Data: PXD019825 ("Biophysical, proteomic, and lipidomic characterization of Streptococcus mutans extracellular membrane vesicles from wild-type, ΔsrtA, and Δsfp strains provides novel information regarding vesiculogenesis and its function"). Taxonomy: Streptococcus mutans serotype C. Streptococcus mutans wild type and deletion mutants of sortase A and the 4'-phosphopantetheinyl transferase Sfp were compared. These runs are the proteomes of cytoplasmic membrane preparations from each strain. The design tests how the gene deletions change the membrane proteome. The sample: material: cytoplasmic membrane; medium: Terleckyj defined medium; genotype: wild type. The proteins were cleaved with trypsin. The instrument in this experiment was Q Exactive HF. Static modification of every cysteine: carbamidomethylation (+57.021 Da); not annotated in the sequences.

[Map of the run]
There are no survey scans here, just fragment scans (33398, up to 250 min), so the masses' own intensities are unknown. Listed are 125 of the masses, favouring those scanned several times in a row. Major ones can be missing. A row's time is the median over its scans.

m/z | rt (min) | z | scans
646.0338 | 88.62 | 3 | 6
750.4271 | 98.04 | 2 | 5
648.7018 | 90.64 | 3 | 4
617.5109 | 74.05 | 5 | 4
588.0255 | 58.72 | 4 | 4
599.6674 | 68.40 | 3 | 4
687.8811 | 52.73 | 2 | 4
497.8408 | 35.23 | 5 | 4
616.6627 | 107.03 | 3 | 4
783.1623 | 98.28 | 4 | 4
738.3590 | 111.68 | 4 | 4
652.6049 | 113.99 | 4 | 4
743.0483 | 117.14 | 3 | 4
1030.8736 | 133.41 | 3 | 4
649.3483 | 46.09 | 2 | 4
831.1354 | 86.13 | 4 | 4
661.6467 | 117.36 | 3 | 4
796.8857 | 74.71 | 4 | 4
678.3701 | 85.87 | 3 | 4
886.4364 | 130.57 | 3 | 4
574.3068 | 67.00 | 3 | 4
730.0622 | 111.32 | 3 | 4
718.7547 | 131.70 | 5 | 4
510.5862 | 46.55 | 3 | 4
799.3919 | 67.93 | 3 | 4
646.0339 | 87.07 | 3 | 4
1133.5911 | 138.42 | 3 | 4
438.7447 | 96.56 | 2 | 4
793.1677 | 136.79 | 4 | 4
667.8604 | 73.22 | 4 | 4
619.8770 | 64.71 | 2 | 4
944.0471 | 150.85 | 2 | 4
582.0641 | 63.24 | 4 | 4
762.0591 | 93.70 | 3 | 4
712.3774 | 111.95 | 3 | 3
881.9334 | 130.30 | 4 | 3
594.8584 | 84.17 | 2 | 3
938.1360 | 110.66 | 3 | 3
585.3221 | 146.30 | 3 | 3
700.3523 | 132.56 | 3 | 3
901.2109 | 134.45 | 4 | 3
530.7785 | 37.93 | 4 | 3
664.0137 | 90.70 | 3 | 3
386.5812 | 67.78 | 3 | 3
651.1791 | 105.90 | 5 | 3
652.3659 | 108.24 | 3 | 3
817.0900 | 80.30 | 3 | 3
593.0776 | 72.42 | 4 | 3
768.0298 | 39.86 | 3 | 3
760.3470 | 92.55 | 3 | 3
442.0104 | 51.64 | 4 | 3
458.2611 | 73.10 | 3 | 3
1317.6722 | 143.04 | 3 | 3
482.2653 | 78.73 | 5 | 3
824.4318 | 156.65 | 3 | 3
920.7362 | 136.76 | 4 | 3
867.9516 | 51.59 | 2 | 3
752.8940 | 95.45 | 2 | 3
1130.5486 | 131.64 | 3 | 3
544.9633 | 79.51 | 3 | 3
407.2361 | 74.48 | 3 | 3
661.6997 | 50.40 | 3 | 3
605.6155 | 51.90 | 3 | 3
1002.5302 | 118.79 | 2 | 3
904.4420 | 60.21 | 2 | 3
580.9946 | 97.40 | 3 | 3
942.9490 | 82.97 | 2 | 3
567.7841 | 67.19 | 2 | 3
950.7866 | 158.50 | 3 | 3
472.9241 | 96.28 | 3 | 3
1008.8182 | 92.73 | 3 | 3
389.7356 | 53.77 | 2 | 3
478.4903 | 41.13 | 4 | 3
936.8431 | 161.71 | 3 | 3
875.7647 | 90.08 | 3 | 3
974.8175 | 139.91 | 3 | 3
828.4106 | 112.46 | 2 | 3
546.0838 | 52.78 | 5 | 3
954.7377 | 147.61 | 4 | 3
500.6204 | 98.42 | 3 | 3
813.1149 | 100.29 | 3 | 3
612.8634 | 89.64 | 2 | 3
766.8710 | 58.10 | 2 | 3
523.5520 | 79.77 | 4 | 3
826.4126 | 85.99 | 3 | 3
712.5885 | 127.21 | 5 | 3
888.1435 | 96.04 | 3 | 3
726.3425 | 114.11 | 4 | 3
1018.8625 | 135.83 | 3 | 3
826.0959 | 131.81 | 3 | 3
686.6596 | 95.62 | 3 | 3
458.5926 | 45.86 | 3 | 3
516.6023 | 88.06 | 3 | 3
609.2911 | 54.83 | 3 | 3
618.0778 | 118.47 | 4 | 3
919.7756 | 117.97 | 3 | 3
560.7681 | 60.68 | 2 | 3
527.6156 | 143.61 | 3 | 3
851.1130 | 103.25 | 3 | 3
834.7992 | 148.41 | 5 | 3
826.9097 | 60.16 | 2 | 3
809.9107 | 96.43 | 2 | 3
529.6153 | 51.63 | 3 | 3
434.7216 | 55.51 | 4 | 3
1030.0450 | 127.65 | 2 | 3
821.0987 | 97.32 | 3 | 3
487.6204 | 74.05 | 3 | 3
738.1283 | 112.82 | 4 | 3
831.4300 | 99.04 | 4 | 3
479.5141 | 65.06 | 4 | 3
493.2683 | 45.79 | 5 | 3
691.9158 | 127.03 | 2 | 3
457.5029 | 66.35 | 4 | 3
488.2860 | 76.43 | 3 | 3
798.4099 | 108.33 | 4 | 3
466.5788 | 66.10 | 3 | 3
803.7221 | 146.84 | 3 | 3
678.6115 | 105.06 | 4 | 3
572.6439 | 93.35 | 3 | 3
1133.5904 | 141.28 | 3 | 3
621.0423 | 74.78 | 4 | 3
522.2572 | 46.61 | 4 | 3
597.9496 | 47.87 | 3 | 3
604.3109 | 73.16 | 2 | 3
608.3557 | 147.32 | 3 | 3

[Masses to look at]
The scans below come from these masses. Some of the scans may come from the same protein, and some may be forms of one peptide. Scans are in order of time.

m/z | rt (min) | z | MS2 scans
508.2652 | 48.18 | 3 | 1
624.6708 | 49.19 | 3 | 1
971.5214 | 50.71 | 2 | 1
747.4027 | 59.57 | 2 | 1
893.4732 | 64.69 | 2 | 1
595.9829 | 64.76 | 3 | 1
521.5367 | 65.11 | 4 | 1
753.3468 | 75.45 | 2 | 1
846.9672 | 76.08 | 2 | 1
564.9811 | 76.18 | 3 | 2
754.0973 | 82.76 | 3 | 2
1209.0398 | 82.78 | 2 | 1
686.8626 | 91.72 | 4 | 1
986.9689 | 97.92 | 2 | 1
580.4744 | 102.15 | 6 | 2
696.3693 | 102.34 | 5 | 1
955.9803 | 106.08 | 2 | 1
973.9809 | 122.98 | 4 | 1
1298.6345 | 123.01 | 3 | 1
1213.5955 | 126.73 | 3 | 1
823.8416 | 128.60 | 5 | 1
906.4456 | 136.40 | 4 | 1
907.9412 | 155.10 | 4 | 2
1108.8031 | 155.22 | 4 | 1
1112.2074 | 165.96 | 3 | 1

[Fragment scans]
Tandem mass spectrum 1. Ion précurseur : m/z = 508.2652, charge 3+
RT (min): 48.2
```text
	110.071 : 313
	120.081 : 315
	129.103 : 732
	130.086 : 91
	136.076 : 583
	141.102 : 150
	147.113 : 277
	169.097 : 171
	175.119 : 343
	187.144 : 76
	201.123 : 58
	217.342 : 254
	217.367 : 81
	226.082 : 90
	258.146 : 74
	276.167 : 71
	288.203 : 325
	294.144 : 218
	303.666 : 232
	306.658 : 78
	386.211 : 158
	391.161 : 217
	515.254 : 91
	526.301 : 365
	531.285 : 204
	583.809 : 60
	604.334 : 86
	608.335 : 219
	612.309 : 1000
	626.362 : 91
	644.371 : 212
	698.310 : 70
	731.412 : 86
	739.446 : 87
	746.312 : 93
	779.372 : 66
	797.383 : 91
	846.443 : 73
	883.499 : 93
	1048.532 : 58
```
Assignment: ENLDPAFKVYAQK (prob. 90%)
Source protein: Serine hydroxymethyltransferase (glyA, Q8DU67)
Identified fragments:
ion	m/z
y1	147.113
y5	608.335
y7	883.499
y9++	526.301
y10++	583.809
y1-H2O	129.103
y1-NH3	130.086
y2-NH3	258.146
b2-H2O	226.082
Imm-F	120.081
Imm-Y	136.076
Likely interfering peptide: KYFDGSVIPENPR [z=3] - y1 175.119, y3 386.211, y4 515.254, y5 612.309, b6 698.310, b7 797.383

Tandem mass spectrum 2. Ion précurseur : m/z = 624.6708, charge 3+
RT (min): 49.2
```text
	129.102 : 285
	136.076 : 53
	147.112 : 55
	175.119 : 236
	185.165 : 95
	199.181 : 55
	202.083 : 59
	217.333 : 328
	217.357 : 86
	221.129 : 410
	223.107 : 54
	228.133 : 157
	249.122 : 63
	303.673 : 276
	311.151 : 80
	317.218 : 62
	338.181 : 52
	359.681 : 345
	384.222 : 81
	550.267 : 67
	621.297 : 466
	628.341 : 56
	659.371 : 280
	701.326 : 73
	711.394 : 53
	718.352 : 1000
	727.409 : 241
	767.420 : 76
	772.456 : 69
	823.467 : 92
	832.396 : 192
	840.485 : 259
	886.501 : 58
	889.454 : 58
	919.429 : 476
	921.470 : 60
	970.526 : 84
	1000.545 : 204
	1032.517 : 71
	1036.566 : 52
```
Assignment: TNKINGVLISNPPYGER (prob. 99%)
Source protein: THUMP domain-containing protein (SMU_472, Q8DVL0)
Identified fragments:
ion	m/z
y1	175.119
y5	621.297
y5++	311.151
y6	718.352
y6++	359.681
y7	832.396
y8	919.429
y9	1032.517
b6	628.341
b7	727.409
b8	840.485
y6-NH3	701.326
b8-NH3	823.467
int(SN)	202.083
int(IN)	228.133
int(INGV)	384.222
Imm-Y	136.076

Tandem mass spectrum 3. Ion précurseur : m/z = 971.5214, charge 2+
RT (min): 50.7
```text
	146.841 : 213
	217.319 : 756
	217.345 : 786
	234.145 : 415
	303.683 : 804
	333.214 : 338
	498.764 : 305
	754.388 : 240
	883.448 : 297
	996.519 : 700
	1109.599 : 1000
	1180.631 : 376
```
Assignment: RQQNNIELIASENVVSK (prob. 90%)
Source protein: Serine hydroxymethyltransferase (glyA, Q8DU67)
Identified fragments:
ion	m/z
y2	234.145
y3	333.214
b6	754.388
b7	883.448
b8	996.519
b8++	498.764
b9	1109.599
b10	1180.631

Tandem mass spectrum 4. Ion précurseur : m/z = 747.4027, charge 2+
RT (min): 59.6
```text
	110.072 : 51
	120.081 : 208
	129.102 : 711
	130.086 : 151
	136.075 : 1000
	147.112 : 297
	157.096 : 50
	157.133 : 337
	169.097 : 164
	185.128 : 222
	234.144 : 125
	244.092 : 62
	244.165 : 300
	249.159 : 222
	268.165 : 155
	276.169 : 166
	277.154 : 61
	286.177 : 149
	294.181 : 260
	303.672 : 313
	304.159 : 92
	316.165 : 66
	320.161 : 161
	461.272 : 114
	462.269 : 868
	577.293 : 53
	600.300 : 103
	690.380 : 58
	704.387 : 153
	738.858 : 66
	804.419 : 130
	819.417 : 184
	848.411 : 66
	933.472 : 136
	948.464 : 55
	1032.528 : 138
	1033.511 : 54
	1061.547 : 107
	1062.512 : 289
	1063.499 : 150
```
Assignment: AITFKENLDPAFK (prob. 99%)
Source protein: Serine hydroxymethyltransferase (glyA, Q8DU67)
Identified fragments:
ion	m/z
y1	147.112
y2	294.181
y4	462.269
y5	577.293
y8	933.472
y9	1061.547
b2	185.128
b3	286.177
b6	690.380
b7	804.419
b9	1032.528
y1-H2O	129.102
y1-NH3	130.086
y2-H2O	276.169
y2-NH3	277.154
b3-H2O	268.165
a2	157.133
int(PA)	169.097
int(EN)	244.092
int(PAF)	316.165
Imm-F	120.081

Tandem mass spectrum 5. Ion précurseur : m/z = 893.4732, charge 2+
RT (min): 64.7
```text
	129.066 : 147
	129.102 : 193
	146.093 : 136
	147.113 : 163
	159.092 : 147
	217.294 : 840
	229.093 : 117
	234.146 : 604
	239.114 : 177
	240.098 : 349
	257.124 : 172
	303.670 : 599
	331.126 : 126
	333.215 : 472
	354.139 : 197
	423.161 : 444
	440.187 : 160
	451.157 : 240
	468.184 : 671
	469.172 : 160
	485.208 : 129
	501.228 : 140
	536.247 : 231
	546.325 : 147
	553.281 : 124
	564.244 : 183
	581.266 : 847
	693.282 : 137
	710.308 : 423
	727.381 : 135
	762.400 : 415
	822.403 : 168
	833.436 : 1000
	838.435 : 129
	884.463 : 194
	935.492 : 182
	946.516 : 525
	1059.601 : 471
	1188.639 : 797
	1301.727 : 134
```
Assignment: QQNNIELIASENVVSK (prob. 99%)
Source protein: Serine hydroxymethyltransferase (glyA, Q8DU67)
Identified fragments:
ion	m/z
y1	147.113
y2	234.146
y3	333.215
y5	546.325
y7	762.400
y8	833.436
y9	946.516
y10	1059.601
y11	1188.639
y12	1301.727
b2	257.124
b4	485.208
y1-H2O	129.102
b2-H2O	239.114
b2-NH3	240.098
b3-NH3	354.139
b4-NH3	468.184
b5-NH3	581.266
b6-NH3	710.308
b7-H2O	822.403
b8-H2O	935.492
prec-H2O++	884.463
int(NN)	229.093
int(SEN)	331.126

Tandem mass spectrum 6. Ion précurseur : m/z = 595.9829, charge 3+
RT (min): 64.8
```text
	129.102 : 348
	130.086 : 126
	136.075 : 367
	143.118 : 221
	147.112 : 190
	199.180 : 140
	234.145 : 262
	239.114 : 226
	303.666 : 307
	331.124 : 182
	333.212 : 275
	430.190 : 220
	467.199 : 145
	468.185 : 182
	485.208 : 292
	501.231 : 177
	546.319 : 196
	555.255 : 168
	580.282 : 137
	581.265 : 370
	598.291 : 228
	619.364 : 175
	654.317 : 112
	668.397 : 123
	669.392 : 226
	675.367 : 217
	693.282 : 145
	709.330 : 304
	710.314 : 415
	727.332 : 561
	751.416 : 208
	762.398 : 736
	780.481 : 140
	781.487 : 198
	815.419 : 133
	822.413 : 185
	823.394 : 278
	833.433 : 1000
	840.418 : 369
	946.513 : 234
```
The same neutral mass as scan 5, at another charge and at about the same time. Shared peaks include that scan's b4, y1, y2, y3, y5, y7, y8 and y9.
Assignment: QQNNIELIASENVVSK (prob. 99%)
Source protein: Serine hydroxymethyltransferase (glyA, Q8DU67)
Identified fragments:
ion	m/z
y1	147.112
y2	234.145
y3	333.212
y5	546.319
y6	675.367
y7	762.398
y8	833.433
y9	946.513
b4	485.208
b5	598.291
b6	727.332
b7	840.418
y1-H2O	129.102
y1-NH3	130.086
y8-H2O	815.419
b2-H2O	239.114
b4-H2O	467.199
b4-NH3	468.185
b5-H2O	580.282
b5-NH3	581.265
b6-H2O	709.330
b6-NH3	710.314
b7-H2O	822.413
b7-NH3	823.394
int(SEN)	331.124
int(SENV)	430.190

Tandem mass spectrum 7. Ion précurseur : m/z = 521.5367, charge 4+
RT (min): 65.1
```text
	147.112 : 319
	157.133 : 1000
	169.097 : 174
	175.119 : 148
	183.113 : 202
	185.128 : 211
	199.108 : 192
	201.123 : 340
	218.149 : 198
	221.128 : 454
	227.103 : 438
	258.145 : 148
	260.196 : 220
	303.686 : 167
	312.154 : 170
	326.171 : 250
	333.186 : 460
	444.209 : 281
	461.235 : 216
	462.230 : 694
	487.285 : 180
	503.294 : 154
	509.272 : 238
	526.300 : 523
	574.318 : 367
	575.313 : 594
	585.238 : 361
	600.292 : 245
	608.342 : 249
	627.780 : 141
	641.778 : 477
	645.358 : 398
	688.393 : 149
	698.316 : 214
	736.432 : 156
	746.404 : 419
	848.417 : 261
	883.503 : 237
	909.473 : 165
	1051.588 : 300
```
Against scan 1, the neutral mass is about 560.34 Da heavier. Recurring here: that scan's y1, y5, y7 and y9++.
Assignment: AITFKENLDPAFKVYAQK (prob. 90%)
Source protein: Serine hydroxymethyltransferase (glyA, Q8DU67)
Identified fragments:
ion	m/z
y1	147.112
y4	509.272
y5	608.342
y6	736.432
y7	883.503
y9	1051.588
y9++	526.300
b2	185.128
y2-NH3	258.145
a2	157.133
int(LDP)	326.171

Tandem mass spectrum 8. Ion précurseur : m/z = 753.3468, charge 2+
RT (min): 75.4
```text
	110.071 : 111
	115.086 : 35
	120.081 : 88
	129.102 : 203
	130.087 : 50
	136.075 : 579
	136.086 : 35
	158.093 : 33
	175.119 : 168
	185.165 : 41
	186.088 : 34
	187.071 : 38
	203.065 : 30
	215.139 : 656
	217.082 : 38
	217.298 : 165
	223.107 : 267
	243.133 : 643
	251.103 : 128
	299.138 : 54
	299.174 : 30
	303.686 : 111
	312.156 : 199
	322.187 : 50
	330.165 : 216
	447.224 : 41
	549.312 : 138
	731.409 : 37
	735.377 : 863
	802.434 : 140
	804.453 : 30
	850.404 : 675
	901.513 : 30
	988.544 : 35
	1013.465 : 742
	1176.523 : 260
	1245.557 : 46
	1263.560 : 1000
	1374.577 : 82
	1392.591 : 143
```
Assignment: IESYYDGENLFR (prob. 99%)
Source protein: Alpha-acetolactate decarboxylase (budA, A0AAX1K3A6)
Identified fragments:
ion	m/z
y1	175.119
y2	322.187
y4	549.312
y6	735.377
y7	850.404
y8	1013.465
y9	1176.523
y10	1263.560
y11	1392.591
b2	243.133
b3	330.165
y1-NH3	158.093
y10-H2O	1245.557
b3-H2O	312.156
a2	215.139
int(GE)	187.071
int(ES)	217.082
int(SY-CO)	223.107
int(SY)	251.103
Imm-F	120.081
Imm-Y	136.075

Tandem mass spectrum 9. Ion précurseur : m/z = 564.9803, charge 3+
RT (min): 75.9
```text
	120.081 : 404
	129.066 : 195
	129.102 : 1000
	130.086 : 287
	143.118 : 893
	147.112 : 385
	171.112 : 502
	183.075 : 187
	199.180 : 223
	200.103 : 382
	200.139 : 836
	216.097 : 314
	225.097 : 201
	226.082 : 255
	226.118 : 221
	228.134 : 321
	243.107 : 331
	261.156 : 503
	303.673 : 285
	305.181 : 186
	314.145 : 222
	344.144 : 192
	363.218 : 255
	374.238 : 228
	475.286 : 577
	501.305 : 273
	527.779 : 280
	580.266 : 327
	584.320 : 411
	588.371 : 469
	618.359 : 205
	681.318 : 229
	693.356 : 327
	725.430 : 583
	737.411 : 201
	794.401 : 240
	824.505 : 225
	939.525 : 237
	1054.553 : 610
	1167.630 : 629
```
Assignment: VAQNILDDVHITLNK (prob. 99%)
Source protein: Serine hydroxymethyltransferase (glyA, Q8DU67)
Identified fragments:
ion	m/z
y1	147.112
y2	261.156
y3	374.238
y4	475.286
y5	588.371
y6	725.430
y6++	363.218
y7	824.505
y8	939.525
y9	1054.553
y9++	527.779
y10	1167.630
y10++	584.320
b2	171.112
y1-H2O	129.102
y1-NH3	130.086
a2	143.118
int(AQ)	200.103
int(NI-CO)	200.139
int(NI)	228.134
int(QN)	243.107
int(AQN)	314.145
int(LDD)	344.144

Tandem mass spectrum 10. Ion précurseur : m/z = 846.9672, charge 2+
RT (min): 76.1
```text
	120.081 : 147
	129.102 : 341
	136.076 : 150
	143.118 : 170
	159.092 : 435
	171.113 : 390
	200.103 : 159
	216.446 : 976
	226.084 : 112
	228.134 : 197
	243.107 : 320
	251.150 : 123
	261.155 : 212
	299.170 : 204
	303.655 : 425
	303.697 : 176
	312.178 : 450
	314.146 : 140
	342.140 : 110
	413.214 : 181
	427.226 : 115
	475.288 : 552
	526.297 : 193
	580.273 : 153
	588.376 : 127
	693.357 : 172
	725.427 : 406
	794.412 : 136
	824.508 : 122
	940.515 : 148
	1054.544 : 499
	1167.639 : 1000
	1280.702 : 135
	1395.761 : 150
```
The same neutral mass as scan 9, in a different charge state and at about the same time. The peaks in common include that scan's b2, y2, y4, y5, y6, y7, y9 and y10.
Assignment: VAQNILDDVHITLNK (prob. 99%)
Source protein: Serine hydroxymethyltransferase (glyA, Q8DU67)
Identified fragments:
ion	m/z
y2	261.155
y4	475.288
y5	588.376
y6	725.427
y7	824.508
y9	1054.544
y10	1167.639
y11	1280.702
b2	171.113
b3	299.170
b4	413.214
b5	526.297
y1-H2O	129.102
a2	143.118
int(AQ)	200.103
int(NI)	228.134
int(QN)	243.107
int(HI)	251.150
int(AQN)	314.146
int(AQNI)	427.226

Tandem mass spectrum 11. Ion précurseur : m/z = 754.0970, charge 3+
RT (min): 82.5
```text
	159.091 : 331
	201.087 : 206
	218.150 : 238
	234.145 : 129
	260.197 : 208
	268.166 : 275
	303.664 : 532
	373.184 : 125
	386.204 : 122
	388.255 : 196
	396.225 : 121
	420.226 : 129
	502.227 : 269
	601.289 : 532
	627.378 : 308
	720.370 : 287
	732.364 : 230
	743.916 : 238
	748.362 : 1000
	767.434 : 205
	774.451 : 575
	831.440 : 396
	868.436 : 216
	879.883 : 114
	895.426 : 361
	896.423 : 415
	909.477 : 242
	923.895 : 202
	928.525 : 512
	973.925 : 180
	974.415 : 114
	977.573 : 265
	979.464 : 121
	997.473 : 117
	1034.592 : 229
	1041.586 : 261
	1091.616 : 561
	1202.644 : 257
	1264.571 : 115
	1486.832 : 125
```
Assignment: KINSAIFPGLQGGPLEHIVAAK (prob. 90%)
Source protein: Serine hydroxymethyltransferase (glyA, Q8DU67)
Identified fragments:
ion	m/z
y2	218.150
y4	388.255
y7	767.434
y9	977.573
y10	1034.592
y11	1091.616
y15	1486.832
y15++	743.916
b6	627.378
b7	774.451
b9	928.525
y12-NH3	1202.644
int(PGL)	268.166
int(INSA)	386.204
int(PGLQ)	396.225
Likely interfering peptide: RTDEVFFTSGGTEGDNWVIK [z=3] - y2 260.197, b3 373.184, b4 502.227, b5 601.289, b6 748.362, b7 895.426

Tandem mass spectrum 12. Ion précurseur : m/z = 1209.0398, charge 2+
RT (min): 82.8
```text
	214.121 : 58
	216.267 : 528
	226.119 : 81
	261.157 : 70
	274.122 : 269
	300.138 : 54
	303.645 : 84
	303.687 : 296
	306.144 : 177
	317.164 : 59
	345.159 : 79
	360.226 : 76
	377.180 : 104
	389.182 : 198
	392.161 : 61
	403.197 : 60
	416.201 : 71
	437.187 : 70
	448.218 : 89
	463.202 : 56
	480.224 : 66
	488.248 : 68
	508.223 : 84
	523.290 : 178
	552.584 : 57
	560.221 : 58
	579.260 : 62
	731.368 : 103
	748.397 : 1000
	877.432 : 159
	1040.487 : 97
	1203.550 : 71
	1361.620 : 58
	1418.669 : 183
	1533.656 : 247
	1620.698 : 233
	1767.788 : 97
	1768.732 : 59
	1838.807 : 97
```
Assignment: MAAAYAAFSN(+0.98)GGTYYEPQYVNK (prob. 98%)
Source protein: Penicillin-binding protein PBP1A (pbp1a, A0AAX1K0V0)
Identified fragments:
ion	m/z
y2	261.157
y3	360.226
y4	523.290
y6	748.397
y7	877.432
y8	1040.487
y9	1203.550
y11	1361.620
y12	1418.669
y13	1533.656
y14	1620.698
y15	1767.788
y16	1838.807
b3	274.122
b4	345.159
b5	508.223
b6	579.260
y6-NH3	731.368
a4	317.164
a5	480.224
int(VN)	214.121
int(PQ)	226.119
int(AAY)	306.144
int(YVN)	377.180
int(PQY)	389.182
int(PQYV)	488.248

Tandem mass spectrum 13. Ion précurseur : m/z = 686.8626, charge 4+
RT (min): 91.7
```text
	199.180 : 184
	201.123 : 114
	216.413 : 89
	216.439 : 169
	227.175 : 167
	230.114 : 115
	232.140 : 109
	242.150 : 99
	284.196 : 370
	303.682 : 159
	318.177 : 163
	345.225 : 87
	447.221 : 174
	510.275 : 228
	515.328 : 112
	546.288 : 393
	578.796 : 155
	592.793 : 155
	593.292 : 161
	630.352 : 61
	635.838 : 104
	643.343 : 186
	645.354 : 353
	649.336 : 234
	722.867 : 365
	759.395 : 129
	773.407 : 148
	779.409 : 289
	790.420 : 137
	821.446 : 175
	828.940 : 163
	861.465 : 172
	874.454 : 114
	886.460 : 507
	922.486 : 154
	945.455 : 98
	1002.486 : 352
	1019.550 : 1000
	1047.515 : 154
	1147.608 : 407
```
Assignment: FRVVSGASENHLFLVDVTQVVENGK (prob. 99%)
Source protein: Serine hydroxymethyltransferase (glyA, Q8DU67)
Identified fragments:
ion	m/z
y3	318.177
y4	447.221
y5	546.288
y6	645.354
y7	773.407
y8	874.454
b10	1047.515
b11++	592.793
b12++	649.336
b13++	722.867
b14++	779.409
b15++	828.940
b16++	886.460
b11++ 13C	593.292
Likely interfering peptide: LLGAPTGFDITIR [z=2] - b2 227.175, b3 284.196, y7 821.446, y9 1019.550, y11 1147.608

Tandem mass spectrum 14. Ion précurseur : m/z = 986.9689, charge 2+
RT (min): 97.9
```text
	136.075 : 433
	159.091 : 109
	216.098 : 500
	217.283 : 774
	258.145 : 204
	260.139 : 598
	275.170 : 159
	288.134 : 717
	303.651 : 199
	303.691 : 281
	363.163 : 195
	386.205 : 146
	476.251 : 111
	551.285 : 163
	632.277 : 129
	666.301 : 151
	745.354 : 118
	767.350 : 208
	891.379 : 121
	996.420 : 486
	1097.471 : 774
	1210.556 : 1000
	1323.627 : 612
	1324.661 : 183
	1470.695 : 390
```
Assignment: TWSQFILTNDTDFEQK (prob. 99%)
Source protein: THUMP domain-containing protein (SMU_472, Q8DVL0)
Identified fragments:
ion	m/z
y2	275.170
y4	551.285
y5	666.301
y6	767.350
y8	996.420
y9	1097.471
y10	1210.556
y11	1323.627
y12	1470.695
b2	288.134
y2-NH3	258.145
y3-H2O	386.205
b5-H2O	632.277
b6-H2O	745.354
a2	260.139
int(SQ)	216.098
int(SQF)	363.163
int(SQFI)	476.251
Imm-W	159.091

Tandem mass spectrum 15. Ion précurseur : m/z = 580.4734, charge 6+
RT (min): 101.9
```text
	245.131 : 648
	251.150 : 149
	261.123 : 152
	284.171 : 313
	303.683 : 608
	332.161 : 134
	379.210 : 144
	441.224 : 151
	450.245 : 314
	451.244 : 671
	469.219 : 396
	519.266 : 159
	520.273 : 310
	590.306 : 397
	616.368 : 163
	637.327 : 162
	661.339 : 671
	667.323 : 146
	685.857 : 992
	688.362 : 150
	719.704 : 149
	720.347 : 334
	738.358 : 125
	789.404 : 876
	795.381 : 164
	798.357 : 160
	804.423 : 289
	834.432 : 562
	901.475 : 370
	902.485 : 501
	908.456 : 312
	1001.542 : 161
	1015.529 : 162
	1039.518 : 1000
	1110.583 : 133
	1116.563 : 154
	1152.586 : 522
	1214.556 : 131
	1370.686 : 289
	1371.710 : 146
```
Assignment: LMVDMAHIAGLVAAGLHPNPVPYAHITTTTTHK (prob. 90%)
Source protein: a variant or close relative of Serine hydroxymethyltransferase (glyA, Q8DU67)
Identified fragments:
ion	m/z
y2	284.171
y6	688.362
y7	789.404
y8	902.485
y9++	520.273
y10	1110.583
y11++	637.327
y12	1370.686
y12++	685.857
b2	245.131
b7	798.357
b10	1039.518
b11	1152.586
b4-H2O	441.224
int(HI)	251.150
int(PY)	261.123
int(PYA)	332.161
int(PYAH)	469.219

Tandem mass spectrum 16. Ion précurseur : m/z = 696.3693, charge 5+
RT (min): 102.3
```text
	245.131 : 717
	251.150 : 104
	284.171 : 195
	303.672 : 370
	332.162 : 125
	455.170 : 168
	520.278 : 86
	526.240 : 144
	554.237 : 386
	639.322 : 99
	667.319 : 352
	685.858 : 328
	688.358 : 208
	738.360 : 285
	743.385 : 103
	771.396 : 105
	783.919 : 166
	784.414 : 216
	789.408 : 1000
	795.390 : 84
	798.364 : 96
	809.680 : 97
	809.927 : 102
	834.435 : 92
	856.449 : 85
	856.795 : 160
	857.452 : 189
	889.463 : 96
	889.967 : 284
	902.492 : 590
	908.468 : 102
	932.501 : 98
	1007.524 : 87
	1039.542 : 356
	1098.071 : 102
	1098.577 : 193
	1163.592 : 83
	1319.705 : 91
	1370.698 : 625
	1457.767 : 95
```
Same neutral mass as scan 15, in a different charge state and at about the same time. Shared peaks include that scan's b7, y2, y6, y7, y8, y9++, y12 and y12++.
Assignment: LMVDMAHIAGLVAAGLHPNPVPYAHITTTTTHK (prob. 90%)
Source protein: a variant or close relative of Serine hydroxymethyltransferase (glyA, Q8DU67)
Identified fragments:
ion	m/z
y2	284.171
y6	688.358
y7	789.408
y8	902.492
y9	1039.542
y9++	520.278
y12	1370.698
y12++	685.858
y14++	783.919
y16++	889.463
y25+++	856.449
b2	245.131
b7	798.364
y7-H2O	771.396
int(HI)	251.150
int(PYA)	332.162
int(DMAH)	455.170
y14++ 13C	784.414

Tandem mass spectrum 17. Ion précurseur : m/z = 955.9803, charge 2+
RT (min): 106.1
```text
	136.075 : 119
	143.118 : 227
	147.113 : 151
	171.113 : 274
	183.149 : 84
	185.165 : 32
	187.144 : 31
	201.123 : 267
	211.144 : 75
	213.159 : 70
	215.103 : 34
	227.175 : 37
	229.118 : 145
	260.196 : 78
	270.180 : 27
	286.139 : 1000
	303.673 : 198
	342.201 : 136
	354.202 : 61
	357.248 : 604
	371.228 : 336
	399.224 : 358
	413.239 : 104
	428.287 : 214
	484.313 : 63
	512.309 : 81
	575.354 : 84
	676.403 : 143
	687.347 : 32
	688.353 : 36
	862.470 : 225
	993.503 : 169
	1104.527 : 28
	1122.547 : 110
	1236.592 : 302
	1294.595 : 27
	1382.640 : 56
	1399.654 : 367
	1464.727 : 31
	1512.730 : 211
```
Assignment: AVDILYNEMGETFAPLK (prob. 99%)
Source protein: THUMP domain-containing protein (SMU_472, Q8DVL0)
Identified fragments:
ion	m/z
y1	147.113
y2	260.196
y3	357.248
y4	428.287
y5	575.354
y6	676.403
y8	862.470
y9	993.503
y10	1122.547
y11	1236.592
y12	1399.654
y13	1512.730
b2	171.113
b3	286.139
b4	399.224
b5	512.309
y12-NH3	1382.640
a2	143.118
a4	371.228
a5	484.313
int(PL-CO)	183.149
int(DI-CO)	201.123
int(PL)	211.144
int(VD)	215.103
int(IL)	227.175
int(DI)	229.118
int(DIL)	342.201
Imm-Y	136.075

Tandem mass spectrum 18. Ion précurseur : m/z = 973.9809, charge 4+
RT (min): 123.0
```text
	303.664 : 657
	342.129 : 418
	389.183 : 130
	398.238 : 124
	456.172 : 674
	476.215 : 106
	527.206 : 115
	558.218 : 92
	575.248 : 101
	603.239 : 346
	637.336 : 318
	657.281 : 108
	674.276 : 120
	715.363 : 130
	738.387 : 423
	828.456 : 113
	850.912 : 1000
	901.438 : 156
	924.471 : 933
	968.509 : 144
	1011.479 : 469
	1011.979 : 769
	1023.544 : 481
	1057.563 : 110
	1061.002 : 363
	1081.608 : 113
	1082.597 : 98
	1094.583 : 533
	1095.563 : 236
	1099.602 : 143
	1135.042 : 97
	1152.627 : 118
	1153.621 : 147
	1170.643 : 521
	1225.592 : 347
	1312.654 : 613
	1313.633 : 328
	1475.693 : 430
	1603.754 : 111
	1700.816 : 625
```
Assignment: LGINPYGLGTIAPDENFVGYTPQYSMAVWTGYKNR (prob. 99%)
Source protein: Penicillin-binding protein PBP1A (pbp1a, A0AAX1K0V0)
Identified fragments:
ion	m/z
y5	637.336
y6	738.387
y7	924.471
y8	1023.544
y9	1094.583
y10	1225.592
y11	1312.654
y12	1475.693
y13	1603.754
y14	1700.816
y14++	850.912
y15++	901.438
y17++	1011.479
y18++	1061.002
b4	398.238
b8	828.456
b11	1099.602
b12	1170.643
b10-H2O	968.509
b11-H2O	1081.608
b11-NH3	1082.597
b12-H2O	1152.627
b12-NH3	1153.621
int(PDE)	342.129
int(PQY)	389.183
int(PDEN)	456.172
int(PQYS)	476.215
int(PDENF)	603.239
y17++ 13C	1011.979

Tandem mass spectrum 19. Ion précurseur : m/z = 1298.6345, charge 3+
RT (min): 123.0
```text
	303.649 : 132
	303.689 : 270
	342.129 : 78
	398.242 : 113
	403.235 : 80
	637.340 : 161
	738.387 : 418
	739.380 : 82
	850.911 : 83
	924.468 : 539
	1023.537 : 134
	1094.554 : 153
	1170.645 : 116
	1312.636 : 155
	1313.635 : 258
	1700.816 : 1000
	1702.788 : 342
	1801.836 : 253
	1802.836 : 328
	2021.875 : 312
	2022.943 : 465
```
Assignment: LGINPYGLGTIAPDENFVGYTPQYSMAVWTGYKNR as its M+1 isotope (prob. 50%) or LGINPYGLGTIAPDEN(+0.98)FVGYTPQYSMAVWTGYKNR (prob. 35%)
Source protein: Penicillin-binding protein PBP1A (pbp1a, A0AAX1K0V0)
Identified fragments (first sequence):
ion	m/z
y5	637.340
y6	738.387
y7	924.468
y8	1023.537
y9	1094.554
y11	1312.636
y14	1700.816
y14++	850.911
y15	1801.836
b4	398.242
b12	1170.645
int(PDE)	342.129
y11 13C	1313.635
y15 13C	1802.836

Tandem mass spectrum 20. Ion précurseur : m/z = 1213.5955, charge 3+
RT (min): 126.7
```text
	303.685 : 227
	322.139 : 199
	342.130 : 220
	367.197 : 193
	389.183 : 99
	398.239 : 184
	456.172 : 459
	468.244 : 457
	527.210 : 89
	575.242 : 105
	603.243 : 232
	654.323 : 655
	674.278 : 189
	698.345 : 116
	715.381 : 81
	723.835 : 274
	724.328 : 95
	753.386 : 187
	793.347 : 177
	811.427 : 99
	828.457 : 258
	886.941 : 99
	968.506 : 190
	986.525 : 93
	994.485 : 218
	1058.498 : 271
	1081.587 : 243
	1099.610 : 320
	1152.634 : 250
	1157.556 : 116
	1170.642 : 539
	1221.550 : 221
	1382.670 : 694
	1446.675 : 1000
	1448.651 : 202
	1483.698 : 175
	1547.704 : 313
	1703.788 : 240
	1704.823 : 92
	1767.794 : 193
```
Relative to scan 18, this peptide measures about 254.13 Da lighter. Shared peaks include scan 18's b4, b8, b11 and b12. Shifted by that mass, divided by the ion's charge: scan 18's y12 to 1221.550 (y10 here), y14 to 1446.675 (y12 here), y14++ to 723.835 (y12++ here).
Assignment: LGINPYGLGTIAPDENFVGYTPQYSM(+15.99)AVWTGYK (prob. 90%)
Source protein: Penicillin-binding protein PBP1A (pbp1a, A0AAX1K0V0)
Identified fragments:
ion	m/z
y3	367.197
y4	468.244
y5	654.323
y6	753.386
y9	1058.498
y10	1221.550
y12	1446.675
y12++	723.835
y13	1547.704
y15	1767.794
b4	398.239
b7	715.381
b8	828.457
b10	986.525
b11	1099.610
b12	1170.642
y10-CH4SO	1157.556
y12-CH4SO	1382.670
y15-CH4SO	1703.788
b7-NH3	698.345
b8-NH3	811.427
b10-H2O	968.506
b11-H2O	1081.587
b12-H2O	1152.634
int(GYT)	322.139
int(PDE)	342.130
int(PQY)	389.183
int(PDEN)	456.172

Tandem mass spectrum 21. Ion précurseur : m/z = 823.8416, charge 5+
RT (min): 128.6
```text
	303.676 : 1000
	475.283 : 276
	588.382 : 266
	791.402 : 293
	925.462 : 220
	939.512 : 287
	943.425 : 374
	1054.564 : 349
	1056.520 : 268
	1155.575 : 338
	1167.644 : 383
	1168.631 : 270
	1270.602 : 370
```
Relative to scan 10, the neutral mass is about 2422.25 Da heavier. The peaks in common include scan 10's y4, y5, y9 and y10.
Assignment: VVSGASENHLFLVDVTQVVENGKVAQNILDDVHITLNK (prob. 60%) or another sequence or form (prob. 40%)
Source protein: Serine hydroxymethyltransferase (glyA, Q8DU67), if the peptide is right
Identified fragments:
ion	m/z
y4	475.283
y5	588.382
y8	939.512
y9	1054.564
y10	1167.644

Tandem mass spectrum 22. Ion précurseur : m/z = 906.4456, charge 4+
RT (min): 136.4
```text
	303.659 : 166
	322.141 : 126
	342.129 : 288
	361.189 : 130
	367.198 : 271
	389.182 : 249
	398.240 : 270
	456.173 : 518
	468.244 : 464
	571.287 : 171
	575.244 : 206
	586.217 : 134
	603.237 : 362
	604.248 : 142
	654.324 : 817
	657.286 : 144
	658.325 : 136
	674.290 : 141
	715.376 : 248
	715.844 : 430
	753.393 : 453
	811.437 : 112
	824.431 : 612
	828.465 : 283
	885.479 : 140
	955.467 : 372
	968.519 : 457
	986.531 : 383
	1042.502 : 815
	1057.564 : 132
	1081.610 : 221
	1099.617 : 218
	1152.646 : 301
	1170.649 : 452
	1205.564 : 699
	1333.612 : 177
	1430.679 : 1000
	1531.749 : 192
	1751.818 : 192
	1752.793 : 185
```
Relative to scan 20, this peptide measures about 16.01 Da lighter. Recurring here: scan 20's b8, b10, b11, b12, y3, y4, y5 and y6. Shifted by that mass, divided by the ion's charge: scan 20's y9 to 1042.502, y10 to 1205.564, y12 to 1430.679, y12++ to 715.844, y15 to 1751.818.
Assignment: LGINPYGLGTIAPDENFVGYTPQYSMAVWTGYK (prob. 99%)
Source protein: Penicillin-binding protein PBP1A (pbp1a, A0AAX1K0V0)
Identified fragments:
ion	m/z
y3	367.198
y4	468.244
y5	654.324
y6	753.393
y7	824.431
y8	955.467
y9	1042.502
y10	1205.564
y11	1333.612
y12	1430.679
y12++	715.844
y15	1751.818
b4	398.240
b7	715.376
b8	828.465
b9	885.479
b10	986.531
b11	1099.617
b12	1170.649
b8-NH3	811.437
b10-H2O	968.519
b11-H2O	1081.610
b12-H2O	1152.646
int(GYT)	322.141
int(PDE)	342.129
int(NFV)	361.189
int(PQY)	389.182
int(PDEN)	456.173
int(PDENF)	603.237

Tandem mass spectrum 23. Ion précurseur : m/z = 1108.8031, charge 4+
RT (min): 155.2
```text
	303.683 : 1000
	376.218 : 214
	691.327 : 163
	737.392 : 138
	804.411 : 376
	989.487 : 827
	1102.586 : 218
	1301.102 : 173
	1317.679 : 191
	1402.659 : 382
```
Assignment: LVSIDFKEAVVDPDDRETLQDMTVQAINDALGQIEDATQK as its M+1 isotope (prob. 55%) or another sequence or form (prob. 45%)
Source protein: Nucleoid-associated protein SMU_394c (SMU_394c, Q8DVS3), if the peptide is right
Identified fragments:
ion	m/z
y3	376.218
y6	691.327
y7	804.411
y9	989.487
y10	1102.586
y13	1402.659
b23-NH3++	1301.102

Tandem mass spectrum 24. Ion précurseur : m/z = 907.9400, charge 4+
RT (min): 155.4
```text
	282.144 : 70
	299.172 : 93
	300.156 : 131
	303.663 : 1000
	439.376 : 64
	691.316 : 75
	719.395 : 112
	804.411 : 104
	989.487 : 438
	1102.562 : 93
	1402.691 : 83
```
Assignment: EAVVDPDDRETLQDMTVQAINDALGQIEDATQK (prob. 60%) or another sequence or form (prob. 40%)
Source protein: Nucleoid-associated protein SMU_394c (SMU_394c, Q8DVS3), if the peptide is right
Identified fragments:
ion	m/z
y6	691.316
y7	804.411
y9	989.487
y10	1102.562
y13	1402.691
b3	300.156
b3-H2O	282.144
int(VQA)	299.172

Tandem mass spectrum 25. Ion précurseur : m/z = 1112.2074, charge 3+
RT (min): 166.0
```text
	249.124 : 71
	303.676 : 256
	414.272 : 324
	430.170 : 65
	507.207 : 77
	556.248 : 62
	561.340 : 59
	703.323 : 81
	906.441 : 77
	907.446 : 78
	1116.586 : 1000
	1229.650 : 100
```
Assignment: TFEELFQGVYALDWENYLPLGCQFPVAK (prob. 90%)
Source protein: THUMP domain-containing protein (SMU_472, Q8DVL0)
Identified fragments:
ion	m/z
y4	414.272
y5	561.340
y8	906.441
y10	1116.586
b2	249.124
b4	507.207
int(WEN)	430.170
int(PLGCQF)	703.323
y8 13C	907.446

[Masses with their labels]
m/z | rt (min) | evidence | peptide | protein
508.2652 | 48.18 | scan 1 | ENLDPAFKVYAQK | glyA
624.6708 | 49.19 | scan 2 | TNKINGVLISNPPYGER | THUMP domain-containing protein (Q8DVL0)
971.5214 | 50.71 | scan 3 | RQQNNIELIASENVVSK | glyA
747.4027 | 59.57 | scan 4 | AITFKENLDPAFK | glyA
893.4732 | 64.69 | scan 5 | QQNNIELIASENVVSK | glyA
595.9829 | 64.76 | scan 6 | QQNNIELIASENVVSK | glyA
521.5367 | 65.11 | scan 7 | AITFKENLDPAFKVYAQK | glyA
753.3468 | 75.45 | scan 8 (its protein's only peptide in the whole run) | IESYYDGENLFR | budA (rests on one peptide)
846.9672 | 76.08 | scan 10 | VAQNILDDVHITLNK | glyA
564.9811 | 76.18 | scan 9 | VAQNILDDVHITLNK | glyA
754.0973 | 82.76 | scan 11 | KINSAIFPGLQGGPLEHIVAAK | glyA
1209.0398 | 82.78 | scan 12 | MAAAYAAFSN(+0.98)GGTYYEPQYVNK | pbp1a
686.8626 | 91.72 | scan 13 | FRVVSGASENHLFLVDVTQVVENGK | glyA
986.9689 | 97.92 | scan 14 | TWSQFILTNDTDFEQK | THUMP domain-containing protein (Q8DVL0)
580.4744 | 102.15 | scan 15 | LMVDMAHIAGLVAAGLHPNPVPYAHITTTTTHK | a variant or close relative of glyA
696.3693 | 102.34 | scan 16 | LMVDMAHIAGLVAAGLHPNPVPYAHITTTTTHK | a variant or close relative of glyA
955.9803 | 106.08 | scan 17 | AVDILYNEMGETFAPLK | THUMP domain-containing protein (Q8DVL0)
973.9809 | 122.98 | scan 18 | LGINPYGLGTIAPDENFVGYTPQYSMAVWTGYKNR | pbp1a
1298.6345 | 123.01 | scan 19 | LGINPYGLGTIAPDENFVGYTPQYSMAVWTGYKNR as its M+1 isotope (uncertain) | pbp1a
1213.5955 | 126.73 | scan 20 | LGINPYGLGTIAPDENFVGYTPQYSM(+15.99)AVWTGYK | pbp1a
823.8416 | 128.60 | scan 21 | VVSGASENHLFLVDVTQVVENGKVAQNILDDVHITLNK (uncertain) | glyA, if the peptide is right
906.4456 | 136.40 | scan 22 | LGINPYGLGTIAPDENFVGYTPQYSMAVWTGYK | pbp1a
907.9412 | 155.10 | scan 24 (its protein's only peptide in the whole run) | EAVVDPDDRETLQDMTVQAINDALGQIEDATQK (uncertain) | SMU_394c, if the peptide is right (rests on one peptide)
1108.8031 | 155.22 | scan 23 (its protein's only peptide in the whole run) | LVSIDFKEAVVDPDDRETLQDMTVQAINDALGQIEDATQK as its M+1 isotope (uncertain) | SMU_394c, if the peptide is right (rests on one peptide)
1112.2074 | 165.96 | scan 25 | TFEELFQGVYALDWENYLPLGCQFPVAK | THUMP domain-containing protein (Q8DVL0)

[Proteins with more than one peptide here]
- Scans 1, 3, 4, 5, 6, 7, 9, 10, 11, 13, 15 and 16: 9 peptides of Serine hydroxymethyltransferase (glyA, Q8DU67) or of its close relatives. Scan 21 may belong here too.
- Scans 2, 14, 17 and 25: 4 peptides of THUMP domain-containing protein (SMU_472, Q8DVL0). These scans cover residues 70-97, 297-313 and 319-351 of its 384 residues.
- Scans 12, 18, 19, 20 and 22: 3 peptides of Penicillin-binding protein PBP1A (pbp1a, A0AAX1K0V0). These scans cover residues 513-534 and 605-639 of its 743 residues.